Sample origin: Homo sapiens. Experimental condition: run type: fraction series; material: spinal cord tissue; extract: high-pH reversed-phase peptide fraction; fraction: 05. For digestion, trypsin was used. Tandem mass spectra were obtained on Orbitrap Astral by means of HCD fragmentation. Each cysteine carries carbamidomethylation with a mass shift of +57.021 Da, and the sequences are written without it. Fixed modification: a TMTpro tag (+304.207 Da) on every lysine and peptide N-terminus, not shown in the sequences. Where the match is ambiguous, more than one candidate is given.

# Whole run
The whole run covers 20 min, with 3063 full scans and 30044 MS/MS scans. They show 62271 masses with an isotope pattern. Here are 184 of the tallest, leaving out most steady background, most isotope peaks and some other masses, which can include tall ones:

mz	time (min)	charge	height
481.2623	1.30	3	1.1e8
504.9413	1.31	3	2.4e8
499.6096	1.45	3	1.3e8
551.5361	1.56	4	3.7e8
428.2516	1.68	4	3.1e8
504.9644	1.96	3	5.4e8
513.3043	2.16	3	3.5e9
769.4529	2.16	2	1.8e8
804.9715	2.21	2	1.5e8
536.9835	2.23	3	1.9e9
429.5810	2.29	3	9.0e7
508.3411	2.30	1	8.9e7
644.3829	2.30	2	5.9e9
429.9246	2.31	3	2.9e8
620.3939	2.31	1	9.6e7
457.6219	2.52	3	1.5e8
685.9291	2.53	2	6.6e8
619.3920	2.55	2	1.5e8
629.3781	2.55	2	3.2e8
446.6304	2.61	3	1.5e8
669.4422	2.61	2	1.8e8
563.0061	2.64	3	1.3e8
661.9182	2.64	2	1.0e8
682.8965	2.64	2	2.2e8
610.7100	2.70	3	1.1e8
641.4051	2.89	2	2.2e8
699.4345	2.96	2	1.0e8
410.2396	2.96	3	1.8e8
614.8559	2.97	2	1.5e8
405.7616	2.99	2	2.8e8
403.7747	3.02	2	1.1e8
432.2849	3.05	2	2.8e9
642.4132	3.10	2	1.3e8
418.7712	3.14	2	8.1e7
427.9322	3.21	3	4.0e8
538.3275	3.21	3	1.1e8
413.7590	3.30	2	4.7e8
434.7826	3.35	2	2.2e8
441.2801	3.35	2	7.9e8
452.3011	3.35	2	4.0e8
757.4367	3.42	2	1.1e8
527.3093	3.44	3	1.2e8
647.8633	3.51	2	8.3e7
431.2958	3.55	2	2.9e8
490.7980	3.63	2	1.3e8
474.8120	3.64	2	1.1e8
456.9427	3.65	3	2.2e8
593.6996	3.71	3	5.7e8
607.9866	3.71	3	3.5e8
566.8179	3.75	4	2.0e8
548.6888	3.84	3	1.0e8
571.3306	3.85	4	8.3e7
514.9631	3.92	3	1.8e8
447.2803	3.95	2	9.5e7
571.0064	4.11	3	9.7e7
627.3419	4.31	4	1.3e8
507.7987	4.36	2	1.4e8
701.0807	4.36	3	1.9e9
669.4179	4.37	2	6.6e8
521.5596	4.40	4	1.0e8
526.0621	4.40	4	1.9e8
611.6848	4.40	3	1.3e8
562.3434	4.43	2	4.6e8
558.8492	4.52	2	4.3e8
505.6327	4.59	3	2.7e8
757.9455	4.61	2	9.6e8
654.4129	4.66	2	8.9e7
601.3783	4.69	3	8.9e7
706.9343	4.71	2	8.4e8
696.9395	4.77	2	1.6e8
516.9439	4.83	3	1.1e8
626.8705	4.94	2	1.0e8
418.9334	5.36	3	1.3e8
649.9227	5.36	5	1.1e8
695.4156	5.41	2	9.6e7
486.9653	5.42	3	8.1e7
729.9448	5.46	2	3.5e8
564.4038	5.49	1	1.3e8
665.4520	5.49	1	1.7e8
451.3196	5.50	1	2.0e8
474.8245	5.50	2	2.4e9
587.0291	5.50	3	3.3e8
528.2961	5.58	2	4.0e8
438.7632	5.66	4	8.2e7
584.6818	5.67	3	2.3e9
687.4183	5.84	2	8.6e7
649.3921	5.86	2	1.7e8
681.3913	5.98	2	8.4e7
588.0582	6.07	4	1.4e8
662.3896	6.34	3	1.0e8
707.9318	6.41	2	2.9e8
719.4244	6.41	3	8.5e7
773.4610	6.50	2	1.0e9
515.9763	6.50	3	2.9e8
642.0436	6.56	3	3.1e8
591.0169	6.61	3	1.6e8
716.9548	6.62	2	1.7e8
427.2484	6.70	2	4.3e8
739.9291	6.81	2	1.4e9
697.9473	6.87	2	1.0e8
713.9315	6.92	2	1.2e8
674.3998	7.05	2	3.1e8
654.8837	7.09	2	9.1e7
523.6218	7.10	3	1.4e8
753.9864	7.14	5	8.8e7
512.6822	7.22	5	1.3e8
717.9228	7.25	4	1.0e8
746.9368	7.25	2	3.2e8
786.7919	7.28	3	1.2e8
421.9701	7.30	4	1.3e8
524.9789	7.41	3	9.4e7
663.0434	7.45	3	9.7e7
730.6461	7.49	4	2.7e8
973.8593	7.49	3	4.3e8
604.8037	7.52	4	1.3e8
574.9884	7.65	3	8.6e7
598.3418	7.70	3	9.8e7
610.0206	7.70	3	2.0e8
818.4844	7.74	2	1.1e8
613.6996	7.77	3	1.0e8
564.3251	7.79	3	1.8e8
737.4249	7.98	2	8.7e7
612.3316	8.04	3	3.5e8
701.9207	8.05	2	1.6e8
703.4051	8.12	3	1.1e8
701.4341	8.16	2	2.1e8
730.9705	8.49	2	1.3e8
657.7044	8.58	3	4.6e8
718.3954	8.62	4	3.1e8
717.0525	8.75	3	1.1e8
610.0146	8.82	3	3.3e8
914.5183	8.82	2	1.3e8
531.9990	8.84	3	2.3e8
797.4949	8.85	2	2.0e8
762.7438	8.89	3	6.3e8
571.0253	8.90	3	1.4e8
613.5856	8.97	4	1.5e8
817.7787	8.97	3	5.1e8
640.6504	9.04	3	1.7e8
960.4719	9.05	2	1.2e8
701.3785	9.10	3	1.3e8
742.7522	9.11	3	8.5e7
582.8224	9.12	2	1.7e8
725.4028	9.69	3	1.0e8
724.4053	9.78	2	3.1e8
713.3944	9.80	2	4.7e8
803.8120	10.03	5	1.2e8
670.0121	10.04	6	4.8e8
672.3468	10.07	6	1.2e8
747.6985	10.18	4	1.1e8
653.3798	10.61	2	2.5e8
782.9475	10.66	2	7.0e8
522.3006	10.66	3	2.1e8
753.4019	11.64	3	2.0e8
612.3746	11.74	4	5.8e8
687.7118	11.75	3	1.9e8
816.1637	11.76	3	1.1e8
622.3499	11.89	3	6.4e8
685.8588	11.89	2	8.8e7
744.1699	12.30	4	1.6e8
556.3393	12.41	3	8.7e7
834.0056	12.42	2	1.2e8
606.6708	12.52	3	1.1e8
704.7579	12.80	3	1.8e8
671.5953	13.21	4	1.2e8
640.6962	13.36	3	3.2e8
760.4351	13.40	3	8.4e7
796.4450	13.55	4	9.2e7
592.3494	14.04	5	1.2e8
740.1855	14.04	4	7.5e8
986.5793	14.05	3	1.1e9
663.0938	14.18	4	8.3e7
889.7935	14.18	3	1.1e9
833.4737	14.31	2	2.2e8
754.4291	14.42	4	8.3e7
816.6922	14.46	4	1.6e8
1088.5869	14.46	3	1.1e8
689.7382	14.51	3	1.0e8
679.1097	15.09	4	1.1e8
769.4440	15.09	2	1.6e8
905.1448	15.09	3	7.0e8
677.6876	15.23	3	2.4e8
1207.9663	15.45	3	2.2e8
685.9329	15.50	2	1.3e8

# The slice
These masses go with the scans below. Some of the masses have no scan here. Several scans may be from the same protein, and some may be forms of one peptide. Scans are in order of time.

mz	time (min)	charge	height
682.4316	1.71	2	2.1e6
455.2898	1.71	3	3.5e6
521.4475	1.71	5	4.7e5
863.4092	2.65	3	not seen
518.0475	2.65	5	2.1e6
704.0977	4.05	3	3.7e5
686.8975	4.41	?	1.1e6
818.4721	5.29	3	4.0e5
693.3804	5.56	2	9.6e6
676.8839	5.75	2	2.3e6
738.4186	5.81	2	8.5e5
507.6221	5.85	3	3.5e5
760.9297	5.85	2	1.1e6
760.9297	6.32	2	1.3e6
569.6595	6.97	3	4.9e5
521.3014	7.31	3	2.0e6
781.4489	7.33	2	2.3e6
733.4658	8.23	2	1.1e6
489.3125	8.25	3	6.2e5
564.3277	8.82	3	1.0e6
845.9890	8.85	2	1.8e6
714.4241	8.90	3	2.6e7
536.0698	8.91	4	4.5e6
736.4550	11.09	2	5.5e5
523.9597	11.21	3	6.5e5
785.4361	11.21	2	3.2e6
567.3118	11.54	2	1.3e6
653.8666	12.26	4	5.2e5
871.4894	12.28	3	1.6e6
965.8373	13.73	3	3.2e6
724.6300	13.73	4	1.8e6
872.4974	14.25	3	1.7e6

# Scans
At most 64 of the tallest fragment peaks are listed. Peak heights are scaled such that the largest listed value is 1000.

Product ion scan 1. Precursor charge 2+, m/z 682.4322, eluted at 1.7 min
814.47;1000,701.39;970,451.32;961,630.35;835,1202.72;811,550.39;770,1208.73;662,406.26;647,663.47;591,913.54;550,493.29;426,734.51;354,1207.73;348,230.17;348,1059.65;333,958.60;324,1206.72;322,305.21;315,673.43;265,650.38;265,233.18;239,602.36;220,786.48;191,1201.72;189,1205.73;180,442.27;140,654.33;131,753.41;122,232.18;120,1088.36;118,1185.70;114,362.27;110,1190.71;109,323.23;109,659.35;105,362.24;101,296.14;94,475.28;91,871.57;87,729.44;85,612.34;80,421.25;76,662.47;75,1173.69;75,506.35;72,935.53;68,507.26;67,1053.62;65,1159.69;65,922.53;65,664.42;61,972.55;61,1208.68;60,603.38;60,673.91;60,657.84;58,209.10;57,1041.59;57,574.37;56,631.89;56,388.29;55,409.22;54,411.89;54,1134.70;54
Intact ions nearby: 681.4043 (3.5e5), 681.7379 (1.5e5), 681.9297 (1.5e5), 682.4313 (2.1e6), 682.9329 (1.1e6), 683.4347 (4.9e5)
Peptide: TSHAIVK
Confidence: high
Close rivals: none
Protein: Neurofilament medium polypeptide (NEFM, P07197)
What each peak is: 209.10 (HA internal), 305.21 (tag ion), 406.26 (b1), 409.22 (SHAI internal), 421.25 (HAIV internal), 451.32 (y1), 475.28 (b2-18), 493.29 (b2), 550.39 (y2), 602.36 (a3), 612.34 (b3-18), 630.35 (b3), 663.47 (y3), 673.43 (precursor-18(2+)), 701.39 (b4), 734.51 (y4), 786.48 (a5), 814.47 (b5), 871.57 (y5), 913.54 (b6), 958.60 (y6)

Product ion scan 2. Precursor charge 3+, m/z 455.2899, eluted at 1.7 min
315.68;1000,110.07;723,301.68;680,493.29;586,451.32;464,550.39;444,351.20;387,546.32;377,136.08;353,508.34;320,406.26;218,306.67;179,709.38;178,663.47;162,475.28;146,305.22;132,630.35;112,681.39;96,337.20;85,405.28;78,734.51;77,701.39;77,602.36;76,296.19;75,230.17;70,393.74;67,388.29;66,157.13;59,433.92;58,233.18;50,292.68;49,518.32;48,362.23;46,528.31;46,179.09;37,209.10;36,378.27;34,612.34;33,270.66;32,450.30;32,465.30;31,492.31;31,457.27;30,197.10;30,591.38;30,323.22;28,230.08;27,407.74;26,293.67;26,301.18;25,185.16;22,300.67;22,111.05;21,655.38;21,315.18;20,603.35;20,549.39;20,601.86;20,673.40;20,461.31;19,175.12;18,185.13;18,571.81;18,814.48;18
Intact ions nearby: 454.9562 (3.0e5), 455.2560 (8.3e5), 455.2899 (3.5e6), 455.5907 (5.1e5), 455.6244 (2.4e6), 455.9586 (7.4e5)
The same neutral mass as scan 1, at another charge and at about the same time. The peaks in common include scan 1's b2, b3, b4, b5, y1, y2, y3 and y4.
Peptide: TSHAIVK
Confidence: high
Close rivals: none
Protein: Neurofilament medium polypeptide (NEFM, P07197)
What each peak is: 110.07 (immonium H), 157.13 (AI-28 internal), 185.13 (AI internal), 209.10 (HA internal), 305.22 (tag ion), 306.67 (b3-18(2+)), 315.68 (b3(2+)), 351.20 (b4(2+)), 378.27 (a1), 406.26 (b1), 407.74 (b5(2+)), 451.32 (y1), 457.27 (b6(2+)), 465.30 (a2), 475.28 (b2-18), 493.29 (b2), 550.39 (y2), 602.36 (a3), 612.34 (b3-18), 630.35 (b3), 663.47 (y3), 673.40 (a4), 701.39 (b4), 734.51 (y4), 814.48 (b5)

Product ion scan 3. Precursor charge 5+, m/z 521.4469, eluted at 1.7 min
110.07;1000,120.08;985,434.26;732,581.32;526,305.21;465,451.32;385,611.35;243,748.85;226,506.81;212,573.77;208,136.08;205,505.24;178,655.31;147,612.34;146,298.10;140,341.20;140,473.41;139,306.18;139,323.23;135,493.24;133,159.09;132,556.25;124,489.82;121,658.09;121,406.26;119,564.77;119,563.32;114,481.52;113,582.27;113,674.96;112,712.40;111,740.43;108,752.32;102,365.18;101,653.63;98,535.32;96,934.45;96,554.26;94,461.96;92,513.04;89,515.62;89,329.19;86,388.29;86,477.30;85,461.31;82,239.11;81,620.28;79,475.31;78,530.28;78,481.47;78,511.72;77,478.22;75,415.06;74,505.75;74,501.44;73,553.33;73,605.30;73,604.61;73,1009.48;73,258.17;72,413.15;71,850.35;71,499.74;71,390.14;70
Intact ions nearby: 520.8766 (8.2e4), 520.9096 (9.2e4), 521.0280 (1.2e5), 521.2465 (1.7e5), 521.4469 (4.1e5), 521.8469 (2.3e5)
Peptide: EFM[+15.9949]NQHWYHCHTCK as its M+1 isotope
Confidence: fairly high
Close rivals: EFMNQH[+15.9949]WYHCHTCK as its M+1 isotope [very low]
Too few site-determining ions to place the modification firmly.
Protein: E3 ubiquitin-protein ligase UBR4 (UBR4, Q5T4S7)
What each peak is (best match): 110.07 (immonium H), 120.08 (immonium F), 136.08 (immonium Y), 159.09 (immonium W), 239.11 (HT internal), 298.10 (HC internal), 305.21 (tag ion), 306.18 (y2(2+)), 390.14 (M[+15.9949]NQ internal), 406.26 (a1), 434.26 (b1), 451.32 (y1), 505.24 (y5(2+)), 553.33 (a2), 554.26 (b6(2+)), 563.32 (b2-18), 564.77 (y6-18(2+)), 573.77 (y6(2+)), 581.32 (b2), 611.35 (y2), 655.31 (y7(2+)), 712.40 (y3), 1009.48 (y5)

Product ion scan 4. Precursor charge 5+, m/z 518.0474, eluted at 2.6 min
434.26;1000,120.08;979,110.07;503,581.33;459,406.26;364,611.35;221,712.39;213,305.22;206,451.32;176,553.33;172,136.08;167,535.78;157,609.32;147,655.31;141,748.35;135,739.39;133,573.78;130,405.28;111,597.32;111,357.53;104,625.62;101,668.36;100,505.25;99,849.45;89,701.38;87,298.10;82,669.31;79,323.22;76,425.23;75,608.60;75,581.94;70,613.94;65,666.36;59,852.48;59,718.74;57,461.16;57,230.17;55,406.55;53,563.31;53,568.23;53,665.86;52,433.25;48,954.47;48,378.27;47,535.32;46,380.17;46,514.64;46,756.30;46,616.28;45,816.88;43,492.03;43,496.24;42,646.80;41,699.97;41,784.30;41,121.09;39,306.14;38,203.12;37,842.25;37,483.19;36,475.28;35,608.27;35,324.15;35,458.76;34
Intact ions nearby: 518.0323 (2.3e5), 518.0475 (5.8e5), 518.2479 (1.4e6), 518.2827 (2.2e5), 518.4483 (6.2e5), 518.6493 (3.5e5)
Peptide: EFMNQHWYHCHTCK
Confidence: high
Close rivals: none
Protein: E3 ubiquitin-protein ligase UBR4 (UBR4, Q5T4S7)
What each peak is: 110.07 (immonium H), 120.08 (immonium F), 121.09 (immonium F M+1), 136.08 (immonium Y), 298.10 (HC internal), 305.22 (tag ion), 324.15 (HW internal), 380.17 (NQH internal), 406.26 (a1), 425.23 (y4(2+)), 434.26 (b1), 451.32 (y1), 461.16 (YHC internal), 496.24 (y5-18(2+)), 505.25 (y5(2+)), 514.64 (precursor-17(5+)), 553.33 (a2), 563.31 (b2-18), 573.78 (y6(2+)), 581.33 (b2), 611.35 (y2), 625.62 (b11(3+)), 646.80 (y7-17(2+)), 655.31 (y7(2+)), 669.31 (y12(3+)), 712.39 (y3), 748.35 (y8(2+)), 816.88 (y9(2+)), 849.45 (y4), 954.47 (b5)

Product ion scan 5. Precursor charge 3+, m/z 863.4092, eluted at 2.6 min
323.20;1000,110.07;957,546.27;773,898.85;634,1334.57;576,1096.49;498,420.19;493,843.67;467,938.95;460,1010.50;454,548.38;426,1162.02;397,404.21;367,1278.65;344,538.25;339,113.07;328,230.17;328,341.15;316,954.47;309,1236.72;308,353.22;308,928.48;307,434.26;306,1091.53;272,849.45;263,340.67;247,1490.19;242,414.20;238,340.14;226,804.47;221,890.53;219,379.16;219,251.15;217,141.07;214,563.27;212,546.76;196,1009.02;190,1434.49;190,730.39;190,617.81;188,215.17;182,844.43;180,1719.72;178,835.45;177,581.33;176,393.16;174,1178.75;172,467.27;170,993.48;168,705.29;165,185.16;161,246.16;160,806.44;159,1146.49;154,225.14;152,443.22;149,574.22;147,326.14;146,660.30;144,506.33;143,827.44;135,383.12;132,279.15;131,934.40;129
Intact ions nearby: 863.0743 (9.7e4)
Peptide: not identified

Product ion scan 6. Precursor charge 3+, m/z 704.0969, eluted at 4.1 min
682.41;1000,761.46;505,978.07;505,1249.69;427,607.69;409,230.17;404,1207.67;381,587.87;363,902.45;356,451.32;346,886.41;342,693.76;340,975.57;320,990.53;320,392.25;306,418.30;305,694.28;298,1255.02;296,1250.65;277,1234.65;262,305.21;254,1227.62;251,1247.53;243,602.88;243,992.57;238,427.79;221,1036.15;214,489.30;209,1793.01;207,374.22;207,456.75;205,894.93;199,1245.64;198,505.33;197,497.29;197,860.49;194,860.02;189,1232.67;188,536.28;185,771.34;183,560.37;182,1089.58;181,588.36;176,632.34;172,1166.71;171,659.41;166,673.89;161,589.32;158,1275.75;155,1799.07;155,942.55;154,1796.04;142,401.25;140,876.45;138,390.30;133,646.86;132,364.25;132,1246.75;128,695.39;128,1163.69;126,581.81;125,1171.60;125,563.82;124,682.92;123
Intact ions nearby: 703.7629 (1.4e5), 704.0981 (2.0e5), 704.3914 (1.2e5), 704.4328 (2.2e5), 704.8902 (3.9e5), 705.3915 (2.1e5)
Peptide: SPVPKSPVEEK as its M+1 isotope
Confidence: high
Close rivals: none
Protein: Neurofilament medium polypeptide (NEFM, P07197)
What each peak is: 305.21 (tag ion), 364.25 (a1), 392.25 (b1), 451.32 (y1), 489.30 (b2), 560.37 (a3), 588.36 (b3), 602.88 (b6(2+)), 761.46 (y8(2+)), 992.57 (y6)

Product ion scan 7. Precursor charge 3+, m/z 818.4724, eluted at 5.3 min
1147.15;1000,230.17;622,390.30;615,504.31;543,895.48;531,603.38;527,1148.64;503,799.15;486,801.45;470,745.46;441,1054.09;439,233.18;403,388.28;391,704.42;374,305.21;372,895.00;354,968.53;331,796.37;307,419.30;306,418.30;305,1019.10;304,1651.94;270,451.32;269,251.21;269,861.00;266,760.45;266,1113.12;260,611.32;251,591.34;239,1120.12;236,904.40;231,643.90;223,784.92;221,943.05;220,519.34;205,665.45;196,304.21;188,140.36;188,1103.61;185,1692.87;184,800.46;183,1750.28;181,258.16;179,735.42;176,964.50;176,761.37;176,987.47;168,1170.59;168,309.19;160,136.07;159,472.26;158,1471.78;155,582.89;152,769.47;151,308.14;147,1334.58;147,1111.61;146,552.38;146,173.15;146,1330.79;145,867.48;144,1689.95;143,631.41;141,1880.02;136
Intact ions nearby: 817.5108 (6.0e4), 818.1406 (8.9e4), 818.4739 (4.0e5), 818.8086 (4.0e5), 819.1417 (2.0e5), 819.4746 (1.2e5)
Peptide: ITSEGGDGATKYITK
Confidence: fairly high
Close rivals: none
Protein: Neurofilament medium polypeptide (NEFM, P07197)
What each peak is: 136.07 (immonium Y), 305.21 (tag ion), 390.30 (a1), 418.30 (b1), 451.32 (y1), 519.34 (b2), 665.45 (y3), 735.42 (b4), 745.46 (y8(2+)), 895.00 (b12(2+)), 964.50 (b7)

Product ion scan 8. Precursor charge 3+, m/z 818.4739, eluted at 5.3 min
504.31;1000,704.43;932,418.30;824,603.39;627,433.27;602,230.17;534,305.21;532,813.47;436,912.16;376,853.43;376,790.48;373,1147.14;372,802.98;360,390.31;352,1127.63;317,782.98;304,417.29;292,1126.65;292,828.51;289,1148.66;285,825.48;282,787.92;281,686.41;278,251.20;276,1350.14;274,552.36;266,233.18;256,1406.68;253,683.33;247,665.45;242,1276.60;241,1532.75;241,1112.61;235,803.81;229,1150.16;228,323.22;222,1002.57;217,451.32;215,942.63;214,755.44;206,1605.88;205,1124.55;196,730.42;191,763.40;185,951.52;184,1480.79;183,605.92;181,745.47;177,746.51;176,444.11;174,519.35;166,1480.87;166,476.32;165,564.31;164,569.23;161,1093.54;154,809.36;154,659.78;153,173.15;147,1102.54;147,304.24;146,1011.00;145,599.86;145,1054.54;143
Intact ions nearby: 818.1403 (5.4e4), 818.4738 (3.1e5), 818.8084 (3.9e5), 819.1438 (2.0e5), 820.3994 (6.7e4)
The same precursor as scan 7 and at about the same time. Recurring here: scan 7's b1, b2, y1, y3 and y8(2+).
Peptide: ITSEGGDGATKYITK
Confidence: high
Close rivals: none
Protein: Neurofilament medium polypeptide (NEFM, P07197)
What each peak is: 305.21 (tag ion), 390.31 (a1), 418.30 (b1), 451.32 (y1), 519.35 (b2), 552.36 (y2), 665.45 (y3), 745.47 (y8(2+)), 802.98 (y9(2+)), 828.51 (y4), 951.52 (b13(2+))

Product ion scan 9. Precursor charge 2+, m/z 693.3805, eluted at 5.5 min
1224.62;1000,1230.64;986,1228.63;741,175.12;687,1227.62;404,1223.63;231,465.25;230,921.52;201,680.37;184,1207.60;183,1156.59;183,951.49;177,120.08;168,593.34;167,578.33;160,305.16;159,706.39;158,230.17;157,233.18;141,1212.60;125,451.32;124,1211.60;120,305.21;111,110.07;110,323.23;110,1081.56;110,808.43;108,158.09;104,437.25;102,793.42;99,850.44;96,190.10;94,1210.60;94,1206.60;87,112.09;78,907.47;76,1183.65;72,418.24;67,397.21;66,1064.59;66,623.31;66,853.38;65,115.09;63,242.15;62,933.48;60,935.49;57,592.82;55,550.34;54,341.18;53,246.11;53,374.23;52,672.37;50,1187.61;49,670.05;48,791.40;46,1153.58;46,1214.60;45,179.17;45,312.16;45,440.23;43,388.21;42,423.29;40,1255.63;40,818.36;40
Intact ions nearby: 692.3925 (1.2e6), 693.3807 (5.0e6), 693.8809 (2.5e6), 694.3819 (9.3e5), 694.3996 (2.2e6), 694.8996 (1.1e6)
Peptide: CLQSGTLFR
Confidence: high
Close rivals: none
Protein: Calpain-1 catalytic subunit (CAPN1, P07384)
What each peak is: 112.09 (immonium R-17), 120.08 (immonium F), 158.09 (y1-17), 175.12 (y1), 246.11 (SGT internal), 305.16 (y2-17), 305.21 (tag ion), 418.24 (y3-17), 437.25 (a1), 465.25 (b1), 550.34 (a2), 578.33 (b2), 593.34 (y5), 680.37 (y6), 706.39 (b3), 791.40 (y7-17), 793.42 (b4), 808.43 (y7), 850.44 (b5), 921.52 (y8), 933.48 (b6-18), 951.49 (b6)

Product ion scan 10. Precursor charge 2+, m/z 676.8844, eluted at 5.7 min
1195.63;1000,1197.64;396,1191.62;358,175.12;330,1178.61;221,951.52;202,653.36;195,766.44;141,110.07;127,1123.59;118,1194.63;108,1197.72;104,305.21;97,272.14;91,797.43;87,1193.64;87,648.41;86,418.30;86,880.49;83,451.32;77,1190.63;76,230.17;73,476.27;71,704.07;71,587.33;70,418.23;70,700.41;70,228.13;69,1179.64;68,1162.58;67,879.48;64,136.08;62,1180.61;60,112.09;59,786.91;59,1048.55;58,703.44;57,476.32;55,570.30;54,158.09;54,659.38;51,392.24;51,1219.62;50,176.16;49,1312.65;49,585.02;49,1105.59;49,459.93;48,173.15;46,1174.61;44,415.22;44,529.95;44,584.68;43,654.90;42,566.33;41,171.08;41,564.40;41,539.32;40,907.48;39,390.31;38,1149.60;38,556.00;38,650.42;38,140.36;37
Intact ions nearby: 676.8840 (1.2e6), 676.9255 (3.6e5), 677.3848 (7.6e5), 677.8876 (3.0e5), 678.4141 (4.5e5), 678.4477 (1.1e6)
Peptide: SFNLNAINR
Confidence: high
Close rivals: none
Protein: Fructose-bisphosphate aldolase C (ALDOC, P09972)
What each peak is: 112.09 (immonium R-17), 158.09 (y1-17), 175.12 (y1), 272.14 (y2-17), 305.21 (tag ion), 392.24 (b1), 539.32 (b2), 570.30 (y5-17), 587.33 (y5), 653.36 (b3), 700.41 (y6), 766.44 (b4), 797.43 (y7-17), 880.49 (b5), 951.52 (b6)

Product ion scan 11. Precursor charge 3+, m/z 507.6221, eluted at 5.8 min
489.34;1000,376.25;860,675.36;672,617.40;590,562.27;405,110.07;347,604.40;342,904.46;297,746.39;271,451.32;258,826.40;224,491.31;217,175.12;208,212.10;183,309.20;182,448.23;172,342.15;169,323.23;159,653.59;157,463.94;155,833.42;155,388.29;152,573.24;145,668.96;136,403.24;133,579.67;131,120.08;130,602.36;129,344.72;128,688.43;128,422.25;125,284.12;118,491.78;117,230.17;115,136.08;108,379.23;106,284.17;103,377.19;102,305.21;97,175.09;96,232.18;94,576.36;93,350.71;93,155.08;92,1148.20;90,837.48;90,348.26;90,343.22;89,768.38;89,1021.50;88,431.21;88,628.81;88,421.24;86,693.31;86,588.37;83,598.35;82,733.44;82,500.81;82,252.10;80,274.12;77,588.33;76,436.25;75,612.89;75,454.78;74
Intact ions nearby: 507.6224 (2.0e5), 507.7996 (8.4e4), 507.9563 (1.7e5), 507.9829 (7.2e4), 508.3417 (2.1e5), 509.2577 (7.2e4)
Peptide: ALQASALNAW[+15.9949]R
Confidence: fairly high
Close rivals: none
Protein: Fructose-bisphosphate aldolase C (ALDOC, P09972)
What each peak is: 175.12 (y1), 274.12 (AW[+15.9949] internal), 305.21 (tag ion), 348.26 (a1), 376.25 (b1), 377.19 (y2), 431.21 (y3-17), 448.23 (y3), 489.34 (b2), 562.27 (y4), 617.40 (b3), 675.36 (y5), 688.43 (b4), 746.39 (y6), 833.42 (y7), 904.46 (y8)

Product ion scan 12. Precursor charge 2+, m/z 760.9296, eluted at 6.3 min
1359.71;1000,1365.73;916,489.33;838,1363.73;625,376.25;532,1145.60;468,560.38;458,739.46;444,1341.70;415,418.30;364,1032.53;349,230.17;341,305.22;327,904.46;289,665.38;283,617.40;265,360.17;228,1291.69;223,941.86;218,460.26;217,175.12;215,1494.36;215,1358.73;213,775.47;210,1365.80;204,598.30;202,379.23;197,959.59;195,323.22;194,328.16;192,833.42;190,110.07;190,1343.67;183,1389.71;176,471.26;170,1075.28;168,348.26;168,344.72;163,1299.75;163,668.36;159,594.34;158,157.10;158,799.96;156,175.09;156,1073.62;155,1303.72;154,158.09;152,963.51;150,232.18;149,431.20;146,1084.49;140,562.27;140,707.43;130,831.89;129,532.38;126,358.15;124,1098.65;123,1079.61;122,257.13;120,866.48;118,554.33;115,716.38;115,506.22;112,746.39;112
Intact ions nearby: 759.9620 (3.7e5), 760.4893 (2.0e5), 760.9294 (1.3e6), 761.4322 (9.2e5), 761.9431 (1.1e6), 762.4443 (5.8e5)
Same neutral mass as scan 11, at another charge and at about the same time. Recurring here: scan 11's b1, b2, b3, y1, y4, y6, y7 and y8.
Peptide: ALQASALNAW[+15.9949]R
Confidence: medium
Close rivals: none
Protein: Fructose-bisphosphate aldolase C (ALDOC, P09972), if the peptide is right
What each peak is: 158.09 (y1-17), 175.12 (y1), 305.22 (tag ion), 348.26 (a1), 360.17 (y2-17), 376.25 (b1), 431.20 (y3-17), 489.33 (b2), 562.27 (y4), 617.40 (b3), 746.39 (y6), 775.47 (b5), 833.42 (y7), 904.46 (y8), 959.59 (b7), 1032.53 (y9), 1073.62 (b8), 1145.60 (y10)

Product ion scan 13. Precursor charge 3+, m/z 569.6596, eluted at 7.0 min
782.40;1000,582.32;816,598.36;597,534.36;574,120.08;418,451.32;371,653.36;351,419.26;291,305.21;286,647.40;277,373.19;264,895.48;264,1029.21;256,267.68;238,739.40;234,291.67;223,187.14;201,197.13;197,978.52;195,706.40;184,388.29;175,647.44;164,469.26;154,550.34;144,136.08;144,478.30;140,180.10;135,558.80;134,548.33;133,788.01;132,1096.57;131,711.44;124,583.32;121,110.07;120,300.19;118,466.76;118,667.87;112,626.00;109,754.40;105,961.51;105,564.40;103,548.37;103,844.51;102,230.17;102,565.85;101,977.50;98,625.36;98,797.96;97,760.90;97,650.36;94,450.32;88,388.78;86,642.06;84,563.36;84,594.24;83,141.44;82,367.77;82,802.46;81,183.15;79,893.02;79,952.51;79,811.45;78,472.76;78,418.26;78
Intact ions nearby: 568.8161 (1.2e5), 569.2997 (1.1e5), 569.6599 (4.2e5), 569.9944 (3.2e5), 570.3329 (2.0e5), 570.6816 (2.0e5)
Peptide: NYAELTIM[+15.9949]K
Confidence: high
Close rivals: none
Protein: CLIP-associating protein 1 (CLASP1, Q7Z460)
What each peak is: 136.08 (immonium Y), 305.21 (tag ion), 419.26 (b1), 451.32 (y1), 534.36 (y2-64), 582.32 (b2), 598.36 (y2), 625.36 (a3), 647.44 (y3-64), 653.36 (b3), 711.44 (y3), 754.40 (a4), 782.40 (b4), 895.48 (b5), 978.52 (b6-18)

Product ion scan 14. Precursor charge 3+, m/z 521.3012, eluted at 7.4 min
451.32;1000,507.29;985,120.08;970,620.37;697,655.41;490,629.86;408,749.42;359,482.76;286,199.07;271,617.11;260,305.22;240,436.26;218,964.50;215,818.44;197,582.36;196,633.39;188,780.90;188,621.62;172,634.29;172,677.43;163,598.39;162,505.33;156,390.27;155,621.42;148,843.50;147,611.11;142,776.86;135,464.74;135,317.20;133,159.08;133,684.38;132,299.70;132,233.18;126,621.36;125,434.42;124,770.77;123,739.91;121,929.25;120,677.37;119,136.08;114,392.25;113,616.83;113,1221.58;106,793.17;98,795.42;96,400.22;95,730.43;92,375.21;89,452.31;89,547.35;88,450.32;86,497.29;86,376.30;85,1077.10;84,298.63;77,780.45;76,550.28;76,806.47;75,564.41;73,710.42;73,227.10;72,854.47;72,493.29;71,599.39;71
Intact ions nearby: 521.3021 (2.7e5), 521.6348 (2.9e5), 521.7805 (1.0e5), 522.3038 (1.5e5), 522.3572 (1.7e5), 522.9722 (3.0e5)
Peptide: MAIESAGFK
Confidence: high
Close rivals: none
Protein: Calpain-1 catalytic subunit (CAPN1, P07384)
What each peak is: 120.08 (immonium F), 299.70 (y2(2+)), 436.26 (b1), 451.32 (y1), 507.29 (b2), 598.39 (y2), 620.37 (b3), 655.41 (y3), 749.42 (b4), 818.44 (b5-18), 964.50 (b7)

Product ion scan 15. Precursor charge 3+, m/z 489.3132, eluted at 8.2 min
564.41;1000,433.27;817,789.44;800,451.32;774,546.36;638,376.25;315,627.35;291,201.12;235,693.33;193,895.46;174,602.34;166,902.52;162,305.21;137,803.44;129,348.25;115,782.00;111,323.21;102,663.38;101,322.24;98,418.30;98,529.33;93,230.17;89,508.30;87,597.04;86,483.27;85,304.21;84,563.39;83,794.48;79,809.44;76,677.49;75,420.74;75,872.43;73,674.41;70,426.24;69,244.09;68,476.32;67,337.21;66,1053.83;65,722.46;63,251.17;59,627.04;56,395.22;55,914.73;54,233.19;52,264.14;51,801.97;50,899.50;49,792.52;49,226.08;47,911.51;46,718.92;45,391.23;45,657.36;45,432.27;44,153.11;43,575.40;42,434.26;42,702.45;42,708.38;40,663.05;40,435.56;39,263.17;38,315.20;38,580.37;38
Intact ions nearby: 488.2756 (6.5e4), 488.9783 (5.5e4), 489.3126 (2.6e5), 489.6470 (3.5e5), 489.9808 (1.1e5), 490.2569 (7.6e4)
Peptide: QLQDILK
Confidence: fairly high
Close rivals: none
Protein: Protein rogdi homolog (ROGDI, Q9GZN7)
What each peak is: 244.09 (QD internal), 305.21 (tag ion), 433.27 (b1), 451.32 (y1), 529.33 (b2-17), 546.36 (b2), 564.41 (y2), 674.41 (b3), 677.49 (y3), 789.44 (b4), 792.52 (y4), 902.52 (b5)

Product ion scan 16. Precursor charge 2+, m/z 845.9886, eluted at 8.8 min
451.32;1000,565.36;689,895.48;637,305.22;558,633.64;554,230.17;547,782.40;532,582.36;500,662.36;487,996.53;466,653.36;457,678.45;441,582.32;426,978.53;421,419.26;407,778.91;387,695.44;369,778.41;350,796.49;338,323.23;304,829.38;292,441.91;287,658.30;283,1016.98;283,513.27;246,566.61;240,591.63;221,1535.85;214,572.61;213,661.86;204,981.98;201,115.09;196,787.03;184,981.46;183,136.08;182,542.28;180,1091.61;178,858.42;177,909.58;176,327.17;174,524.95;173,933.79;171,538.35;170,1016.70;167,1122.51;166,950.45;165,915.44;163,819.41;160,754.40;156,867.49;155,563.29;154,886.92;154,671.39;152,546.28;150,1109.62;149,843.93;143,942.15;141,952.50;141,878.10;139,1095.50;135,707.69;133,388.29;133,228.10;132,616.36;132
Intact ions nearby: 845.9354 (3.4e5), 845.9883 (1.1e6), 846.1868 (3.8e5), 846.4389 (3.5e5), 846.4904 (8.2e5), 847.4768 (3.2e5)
Relative to scan 13, the neutral mass is about 15.99 Da lighter. The peaks in common include scan 13's b1, b2, b3, b4, b5 and y1. Moved by the same mass: that scan's y2 to 582.36, y3 to 695.44.
Peptide: NYAELTIMK
Confidence: high
Close rivals: none
Protein: CLIP-associating protein 1 (CLASP1, Q7Z460)
What each peak is: 136.08 (immonium Y), 305.22 (tag ion), 419.26 (b1), 451.32 (y1), 582.32 (b2), 582.36 (y2), 653.36 (b3), 695.44 (y3), 754.40 (a4), 782.40 (b4), 796.49 (y4), 867.49 (a5), 895.48 (b5), 909.58 (y5), 978.53 (b6-18), 996.53 (b6), 1091.61 (b7-18), 1109.62 (b7)

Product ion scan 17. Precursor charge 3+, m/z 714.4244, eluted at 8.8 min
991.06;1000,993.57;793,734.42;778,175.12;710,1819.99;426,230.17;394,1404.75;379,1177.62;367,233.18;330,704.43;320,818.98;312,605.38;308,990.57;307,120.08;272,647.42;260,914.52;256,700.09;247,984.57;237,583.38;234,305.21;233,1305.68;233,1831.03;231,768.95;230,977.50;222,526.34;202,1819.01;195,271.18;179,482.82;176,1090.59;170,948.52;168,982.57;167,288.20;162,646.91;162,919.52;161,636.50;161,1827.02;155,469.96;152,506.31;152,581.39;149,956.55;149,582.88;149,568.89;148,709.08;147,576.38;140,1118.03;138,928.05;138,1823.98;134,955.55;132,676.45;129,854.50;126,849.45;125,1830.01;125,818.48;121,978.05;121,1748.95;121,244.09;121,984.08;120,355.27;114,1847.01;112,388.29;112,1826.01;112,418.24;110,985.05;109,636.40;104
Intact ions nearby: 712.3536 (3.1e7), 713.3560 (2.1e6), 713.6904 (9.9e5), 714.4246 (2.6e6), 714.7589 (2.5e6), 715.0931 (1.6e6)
Peptide: KVQSLQDEVAFLR
Confidence: high
Close rivals: none
Protein: Neurofilament medium polypeptide (NEFM, P07197)
What each peak is: 120.08 (immonium F), 175.12 (y1), 271.18 (y2-17), 288.20 (y2), 305.21 (tag ion), 418.24 (y3-17), 482.82 (b3(2+)), 506.31 (y4), 526.34 (b4(2+)), 582.88 (b5(2+)), 605.38 (y5), 646.91 (b6(2+)), 704.43 (b7(2+)), 734.42 (y6), 768.95 (b8(2+)), 818.48 (b9(2+)), 849.45 (y7), 977.50 (y8), 984.08 (b12(2+)), 1090.59 (y9), 1177.62 (y10), 1305.68 (y11), 1404.75 (y12)

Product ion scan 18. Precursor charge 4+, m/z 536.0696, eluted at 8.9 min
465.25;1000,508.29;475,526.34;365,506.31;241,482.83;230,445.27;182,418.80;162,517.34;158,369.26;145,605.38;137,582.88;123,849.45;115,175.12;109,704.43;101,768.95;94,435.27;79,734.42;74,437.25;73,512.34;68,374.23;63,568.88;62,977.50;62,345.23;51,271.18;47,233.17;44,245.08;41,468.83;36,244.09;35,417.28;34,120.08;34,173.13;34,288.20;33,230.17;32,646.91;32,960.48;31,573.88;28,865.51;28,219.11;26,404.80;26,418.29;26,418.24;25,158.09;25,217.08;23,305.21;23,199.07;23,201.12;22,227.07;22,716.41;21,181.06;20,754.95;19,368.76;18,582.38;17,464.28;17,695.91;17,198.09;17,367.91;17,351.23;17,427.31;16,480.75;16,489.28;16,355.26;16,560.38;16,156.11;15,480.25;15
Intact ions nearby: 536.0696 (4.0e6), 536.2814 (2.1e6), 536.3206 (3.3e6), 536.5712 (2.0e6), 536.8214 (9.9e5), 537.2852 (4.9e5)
The same neutral mass as scan 17, in a different charge state and at about the same time. Recurring here: that scan's b8(2+), y1, y2, y4, y5, y6, y7 and y8.
Peptide: KVQSLQDEVAFLR
Confidence: high
Close rivals: none
Protein: Neurofilament medium polypeptide (NEFM, P07197)
What each peak is: 120.08 (immonium F), 158.09 (y1-17), 173.13 (SL-28 internal), 175.12 (y1), 201.12 (SL internal), 217.08 (DE-28 internal), 219.11 (AF internal), 227.07 (DE-18 internal), 244.09 (QD internal), 245.08 (DE internal), 271.18 (y2-17), 288.20 (y2), 305.21 (tag ion), 369.26 (b1(2+)), 418.24 (y3-17), 418.80 (b2(2+)), 435.27 (y3), 480.25 (y8-18(2+)), 480.75 (y8-18(2+) M+1), 482.83 (b3(2+)), 489.28 (y4-17), 506.31 (y4), 517.34 (b4-18(2+)), 526.34 (b4(2+)), 573.88 (b5-18(2+)), 582.88 (b5(2+)), 605.38 (y5), 646.91 (b6(2+)), 695.91 (b7-17(2+)), 704.43 (b7(2+)), 716.41 (y6-18), 734.42 (y6), 768.95 (b8(2+)), 849.45 (y7), 960.48 (y8-17), 977.50 (y8)

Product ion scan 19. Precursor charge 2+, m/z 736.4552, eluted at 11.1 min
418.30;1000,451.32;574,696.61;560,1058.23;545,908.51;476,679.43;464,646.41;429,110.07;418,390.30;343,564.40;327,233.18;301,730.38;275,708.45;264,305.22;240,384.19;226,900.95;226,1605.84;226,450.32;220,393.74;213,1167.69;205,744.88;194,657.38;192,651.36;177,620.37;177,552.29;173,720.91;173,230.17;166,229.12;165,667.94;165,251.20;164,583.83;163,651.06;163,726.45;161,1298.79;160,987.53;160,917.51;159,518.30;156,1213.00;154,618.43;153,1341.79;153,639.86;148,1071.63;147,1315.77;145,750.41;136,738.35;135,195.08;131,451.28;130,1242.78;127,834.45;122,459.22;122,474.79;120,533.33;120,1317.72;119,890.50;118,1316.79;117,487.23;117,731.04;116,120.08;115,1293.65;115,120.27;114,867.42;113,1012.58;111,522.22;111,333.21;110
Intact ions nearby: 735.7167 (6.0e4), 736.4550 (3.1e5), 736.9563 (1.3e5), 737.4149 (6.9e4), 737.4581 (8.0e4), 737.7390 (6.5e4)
Peptide: no peptide assigned

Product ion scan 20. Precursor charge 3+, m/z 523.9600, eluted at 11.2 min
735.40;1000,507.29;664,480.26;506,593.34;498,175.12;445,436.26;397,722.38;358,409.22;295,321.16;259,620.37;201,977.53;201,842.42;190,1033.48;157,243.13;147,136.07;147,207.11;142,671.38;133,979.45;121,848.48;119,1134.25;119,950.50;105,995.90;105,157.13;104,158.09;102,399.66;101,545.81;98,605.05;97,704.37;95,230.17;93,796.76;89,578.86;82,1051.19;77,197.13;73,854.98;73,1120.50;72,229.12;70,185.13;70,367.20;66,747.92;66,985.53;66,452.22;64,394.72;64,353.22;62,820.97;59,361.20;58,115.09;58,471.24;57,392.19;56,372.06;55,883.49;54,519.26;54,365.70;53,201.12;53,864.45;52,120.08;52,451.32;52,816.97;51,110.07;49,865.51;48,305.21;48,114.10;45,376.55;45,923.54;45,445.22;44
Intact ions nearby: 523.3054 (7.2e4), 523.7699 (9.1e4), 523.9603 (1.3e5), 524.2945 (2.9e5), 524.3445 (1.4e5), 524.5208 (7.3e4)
Peptide: MALDIEIAAYR
Confidence: high
Close rivals: none
Protein: Neurofilament medium polypeptide (NEFM, P07197) (or a close relative)
What each peak is: 136.07 (immonium Y), 157.13 (AL-28 internal), 158.09 (y1-17), 175.12 (y1), 185.13 (AL internal), 201.12 (LD-28 internal), 229.12 (LD internal), 243.13 (IE internal), 305.21 (tag ion), 321.16 (y2-17), 392.19 (y3-17), 409.22 (y3), 436.26 (b1), 471.24 (LDIE internal), 480.26 (y4), 507.29 (b2), 593.34 (y5), 620.37 (b3), 704.37 (y6-18), 722.38 (y6), 735.40 (b4), 848.48 (b5), 950.50 (y8), 977.53 (b6)

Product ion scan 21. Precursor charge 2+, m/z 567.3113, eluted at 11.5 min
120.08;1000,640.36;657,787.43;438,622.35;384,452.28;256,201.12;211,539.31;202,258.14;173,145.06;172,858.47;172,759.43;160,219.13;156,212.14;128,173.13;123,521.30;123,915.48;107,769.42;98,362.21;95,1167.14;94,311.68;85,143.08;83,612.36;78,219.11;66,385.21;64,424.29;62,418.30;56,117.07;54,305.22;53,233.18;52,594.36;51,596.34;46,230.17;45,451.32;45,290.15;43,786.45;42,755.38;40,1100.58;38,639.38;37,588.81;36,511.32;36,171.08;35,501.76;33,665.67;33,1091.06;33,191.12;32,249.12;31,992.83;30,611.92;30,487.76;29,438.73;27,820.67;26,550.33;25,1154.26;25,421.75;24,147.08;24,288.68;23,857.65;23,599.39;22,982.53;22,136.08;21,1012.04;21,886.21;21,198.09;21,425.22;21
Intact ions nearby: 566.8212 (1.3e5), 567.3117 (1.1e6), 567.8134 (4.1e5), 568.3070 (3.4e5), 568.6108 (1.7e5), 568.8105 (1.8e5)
Peptide: FSTFAGSI
Confidence: high
Close rivals: none
Protein: Neurofilament medium polypeptide (NEFM, P07197)
What each peak is: 117.07 (GS-28 internal), 120.08 (immonium F), 145.06 (GS internal), 191.12 (FA-28 internal), 201.12 (y2-18), 219.11 (FA internal), 219.13 (y2), 249.12 (TF internal), 258.14 (y3-18), 305.22 (tag ion), 424.29 (a1), 452.28 (b1), 511.32 (a2), 521.30 (b2-18), 539.31 (b2), 612.36 (a3), 622.35 (b3-18), 640.36 (b3), 759.43 (a4), 769.42 (b4-18), 787.43 (b4), 858.47 (b5), 915.48 (b6)

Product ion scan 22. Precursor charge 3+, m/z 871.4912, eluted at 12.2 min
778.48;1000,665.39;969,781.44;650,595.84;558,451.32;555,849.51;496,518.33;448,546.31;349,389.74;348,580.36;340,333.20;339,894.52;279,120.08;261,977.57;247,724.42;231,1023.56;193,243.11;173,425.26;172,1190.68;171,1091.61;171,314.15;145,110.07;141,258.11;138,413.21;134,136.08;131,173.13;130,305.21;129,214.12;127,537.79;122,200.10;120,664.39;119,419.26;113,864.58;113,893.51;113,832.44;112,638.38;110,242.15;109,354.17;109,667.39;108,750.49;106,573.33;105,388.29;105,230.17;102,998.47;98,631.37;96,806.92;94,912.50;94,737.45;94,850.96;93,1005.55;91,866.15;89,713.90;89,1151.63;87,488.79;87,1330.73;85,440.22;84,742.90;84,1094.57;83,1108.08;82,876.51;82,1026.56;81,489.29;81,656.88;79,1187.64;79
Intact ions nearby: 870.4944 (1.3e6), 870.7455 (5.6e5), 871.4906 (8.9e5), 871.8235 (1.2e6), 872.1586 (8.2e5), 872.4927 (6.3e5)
Peptide: NVFIAQNVASLQELGGSEK
Confidence: high
Close rivals: none
Protein: E3 ubiquitin-protein ligase UBR4 (UBR4, Q5T4S7)
What each peak is: 120.08 (immonium F), 200.10 (AQ internal), 214.12 (NV internal), 242.15 (LQ internal), 243.11 (QN internal), 258.11 (QE internal), 305.21 (tag ion), 413.21 (AQNV internal), 419.26 (b1), 451.32 (y1), 518.33 (b2), 580.36 (y2), 665.39 (b3), 667.39 (y3), 724.42 (y4), 778.48 (b4), 781.44 (y5), 849.51 (b5), 876.51 (y6-18), 894.52 (y6), 977.57 (b6), 1005.55 (y7-18), 1023.56 (y7), 1091.61 (b7), 1151.63 (y8), 1190.68 (b8), 1330.73 (b10-18)

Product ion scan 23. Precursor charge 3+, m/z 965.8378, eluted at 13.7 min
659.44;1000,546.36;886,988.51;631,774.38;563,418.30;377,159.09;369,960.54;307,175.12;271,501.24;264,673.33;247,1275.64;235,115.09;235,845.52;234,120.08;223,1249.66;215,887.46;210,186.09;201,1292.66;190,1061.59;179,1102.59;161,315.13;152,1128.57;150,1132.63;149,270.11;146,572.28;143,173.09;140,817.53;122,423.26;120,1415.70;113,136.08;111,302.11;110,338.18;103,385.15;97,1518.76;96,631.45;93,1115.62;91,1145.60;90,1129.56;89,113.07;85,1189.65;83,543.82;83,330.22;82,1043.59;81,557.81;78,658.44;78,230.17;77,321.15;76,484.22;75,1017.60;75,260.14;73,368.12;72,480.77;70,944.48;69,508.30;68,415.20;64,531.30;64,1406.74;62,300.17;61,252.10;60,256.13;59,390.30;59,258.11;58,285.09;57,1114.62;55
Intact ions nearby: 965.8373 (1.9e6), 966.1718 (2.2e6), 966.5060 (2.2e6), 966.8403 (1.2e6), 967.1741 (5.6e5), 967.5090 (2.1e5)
Peptide: LQIWDTAGQERFRTITSSYYR
Confidence: high
Close rivals: none
Protein: Ras-related protein Rab-1B (RAB1B, Q9H0U4) (or a close relative)
What each peak is: 120.08 (immonium F), 136.08 (immonium Y), 159.09 (immonium W), 173.09 (TA internal), 175.12 (y1), 186.09 (GQ internal), 258.11 (QE internal), 300.17 (IW internal), 302.11 (WD internal), 315.13 (GQE internal), 321.15 (y2-17), 338.18 (y2), 390.30 (a1), 415.20 (IWD internal), 418.30 (b1), 484.22 (y3-17), 501.24 (y3), 546.36 (b2), 631.45 (a3), 659.44 (b3), 817.53 (a4), 845.52 (b4), 960.54 (b5), 1061.59 (b6), 1102.59 (b16-17(2+)), 1114.62 (b7-18), 1128.57 (y9-18), 1129.56 (y9-17), 1132.63 (b7), 1189.65 (b8), 1275.64 (y10-18)

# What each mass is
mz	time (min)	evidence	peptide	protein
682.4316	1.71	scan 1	TSHAIVK	NEFM
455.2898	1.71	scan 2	TSHAIVK	NEFM
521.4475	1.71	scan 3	EFM[+15.9949]NQHWYHCHTCK as its M+1 isotope (site uncertain)	UBR4
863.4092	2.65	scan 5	unknown	-
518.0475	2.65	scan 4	EFMNQHWYHCHTCK	UBR4
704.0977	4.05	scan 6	SPVPKSPVEEK as its M+1 isotope	NEFM
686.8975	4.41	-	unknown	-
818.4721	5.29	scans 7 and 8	ITSEGGDGATKYITK	NEFM
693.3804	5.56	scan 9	CLQSGTLFR	CAPN1
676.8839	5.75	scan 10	SFNLNAINR	ALDOC
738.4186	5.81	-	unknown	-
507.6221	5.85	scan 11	ALQASALNAW[+15.9949]R	ALDOC
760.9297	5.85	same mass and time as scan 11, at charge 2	ALQASALNAW[+15.9949]R	ALDOC
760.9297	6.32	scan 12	ALQASALNAW[+15.9949]R (uncertain)	ALDOC, if the peptide is right
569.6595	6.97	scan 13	NYAELTIM[+15.9949]K	CLASP1
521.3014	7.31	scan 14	MAIESAGFK	CAPN1
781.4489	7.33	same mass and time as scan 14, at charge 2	MAIESAGFK	CAPN1
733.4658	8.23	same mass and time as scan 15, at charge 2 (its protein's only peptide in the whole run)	QLQDILK	ROGDI (rests on one peptide)
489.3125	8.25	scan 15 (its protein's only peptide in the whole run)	QLQDILK	ROGDI (rests on one peptide)
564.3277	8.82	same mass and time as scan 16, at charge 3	NYAELTIMK	CLASP1
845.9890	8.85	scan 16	NYAELTIMK	CLASP1
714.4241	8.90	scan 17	KVQSLQDEVAFLR	NEFM
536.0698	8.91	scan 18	KVQSLQDEVAFLR	NEFM
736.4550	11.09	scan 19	unknown	-
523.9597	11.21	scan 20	MALDIEIAAYR	NEFM (or a close relative)
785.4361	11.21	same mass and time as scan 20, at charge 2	MALDIEIAAYR	NEFM (or a close relative)
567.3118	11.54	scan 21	FSTFAGSI	NEFM
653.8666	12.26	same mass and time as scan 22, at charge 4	NVFIAQNVASLQELGGSEK	UBR4
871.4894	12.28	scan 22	NVFIAQNVASLQELGGSEK	UBR4
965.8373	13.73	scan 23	LQIWDTAGQERFRTITSSYYR	RAB1B (or a close relative)
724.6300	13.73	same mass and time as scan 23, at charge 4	LQIWDTAGQERFRTITSSYYR	RAB1B (or a close relative)
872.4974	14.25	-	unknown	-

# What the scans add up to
- Scans 1, 2, 6, 7, 8, 17, 18, 20 and 21: 6 peptides of Neurofilament medium polypeptide (NEFM, P07197). These scans cover residues 223-235, 392-402, 412-419, 615-625, 861-875 and 904-910 of its 916 residues. 1 of the peptides could also come from a close relative.
- Scans 3, 4 and 22: 2 peptides of E3 ubiquitin-protein ligase UBR4 (UBR4, Q5T4S7). These scans cover residues 237-255 and 1670-1683 of its 5183 residues.
- Scans 9 and 14: 2 peptides of Calpain-1 catalytic subunit (CAPN1, P07384). These scans cover residues 49-57 and 642-650 of its 714 residues.
- Scans 10 and 11: 2 peptides of Fructose-bisphosphate aldolase C (ALDOC, P09972). These scans cover residues 281-289 and 305-315 of its 364 residues. Scan 12 may belong here too.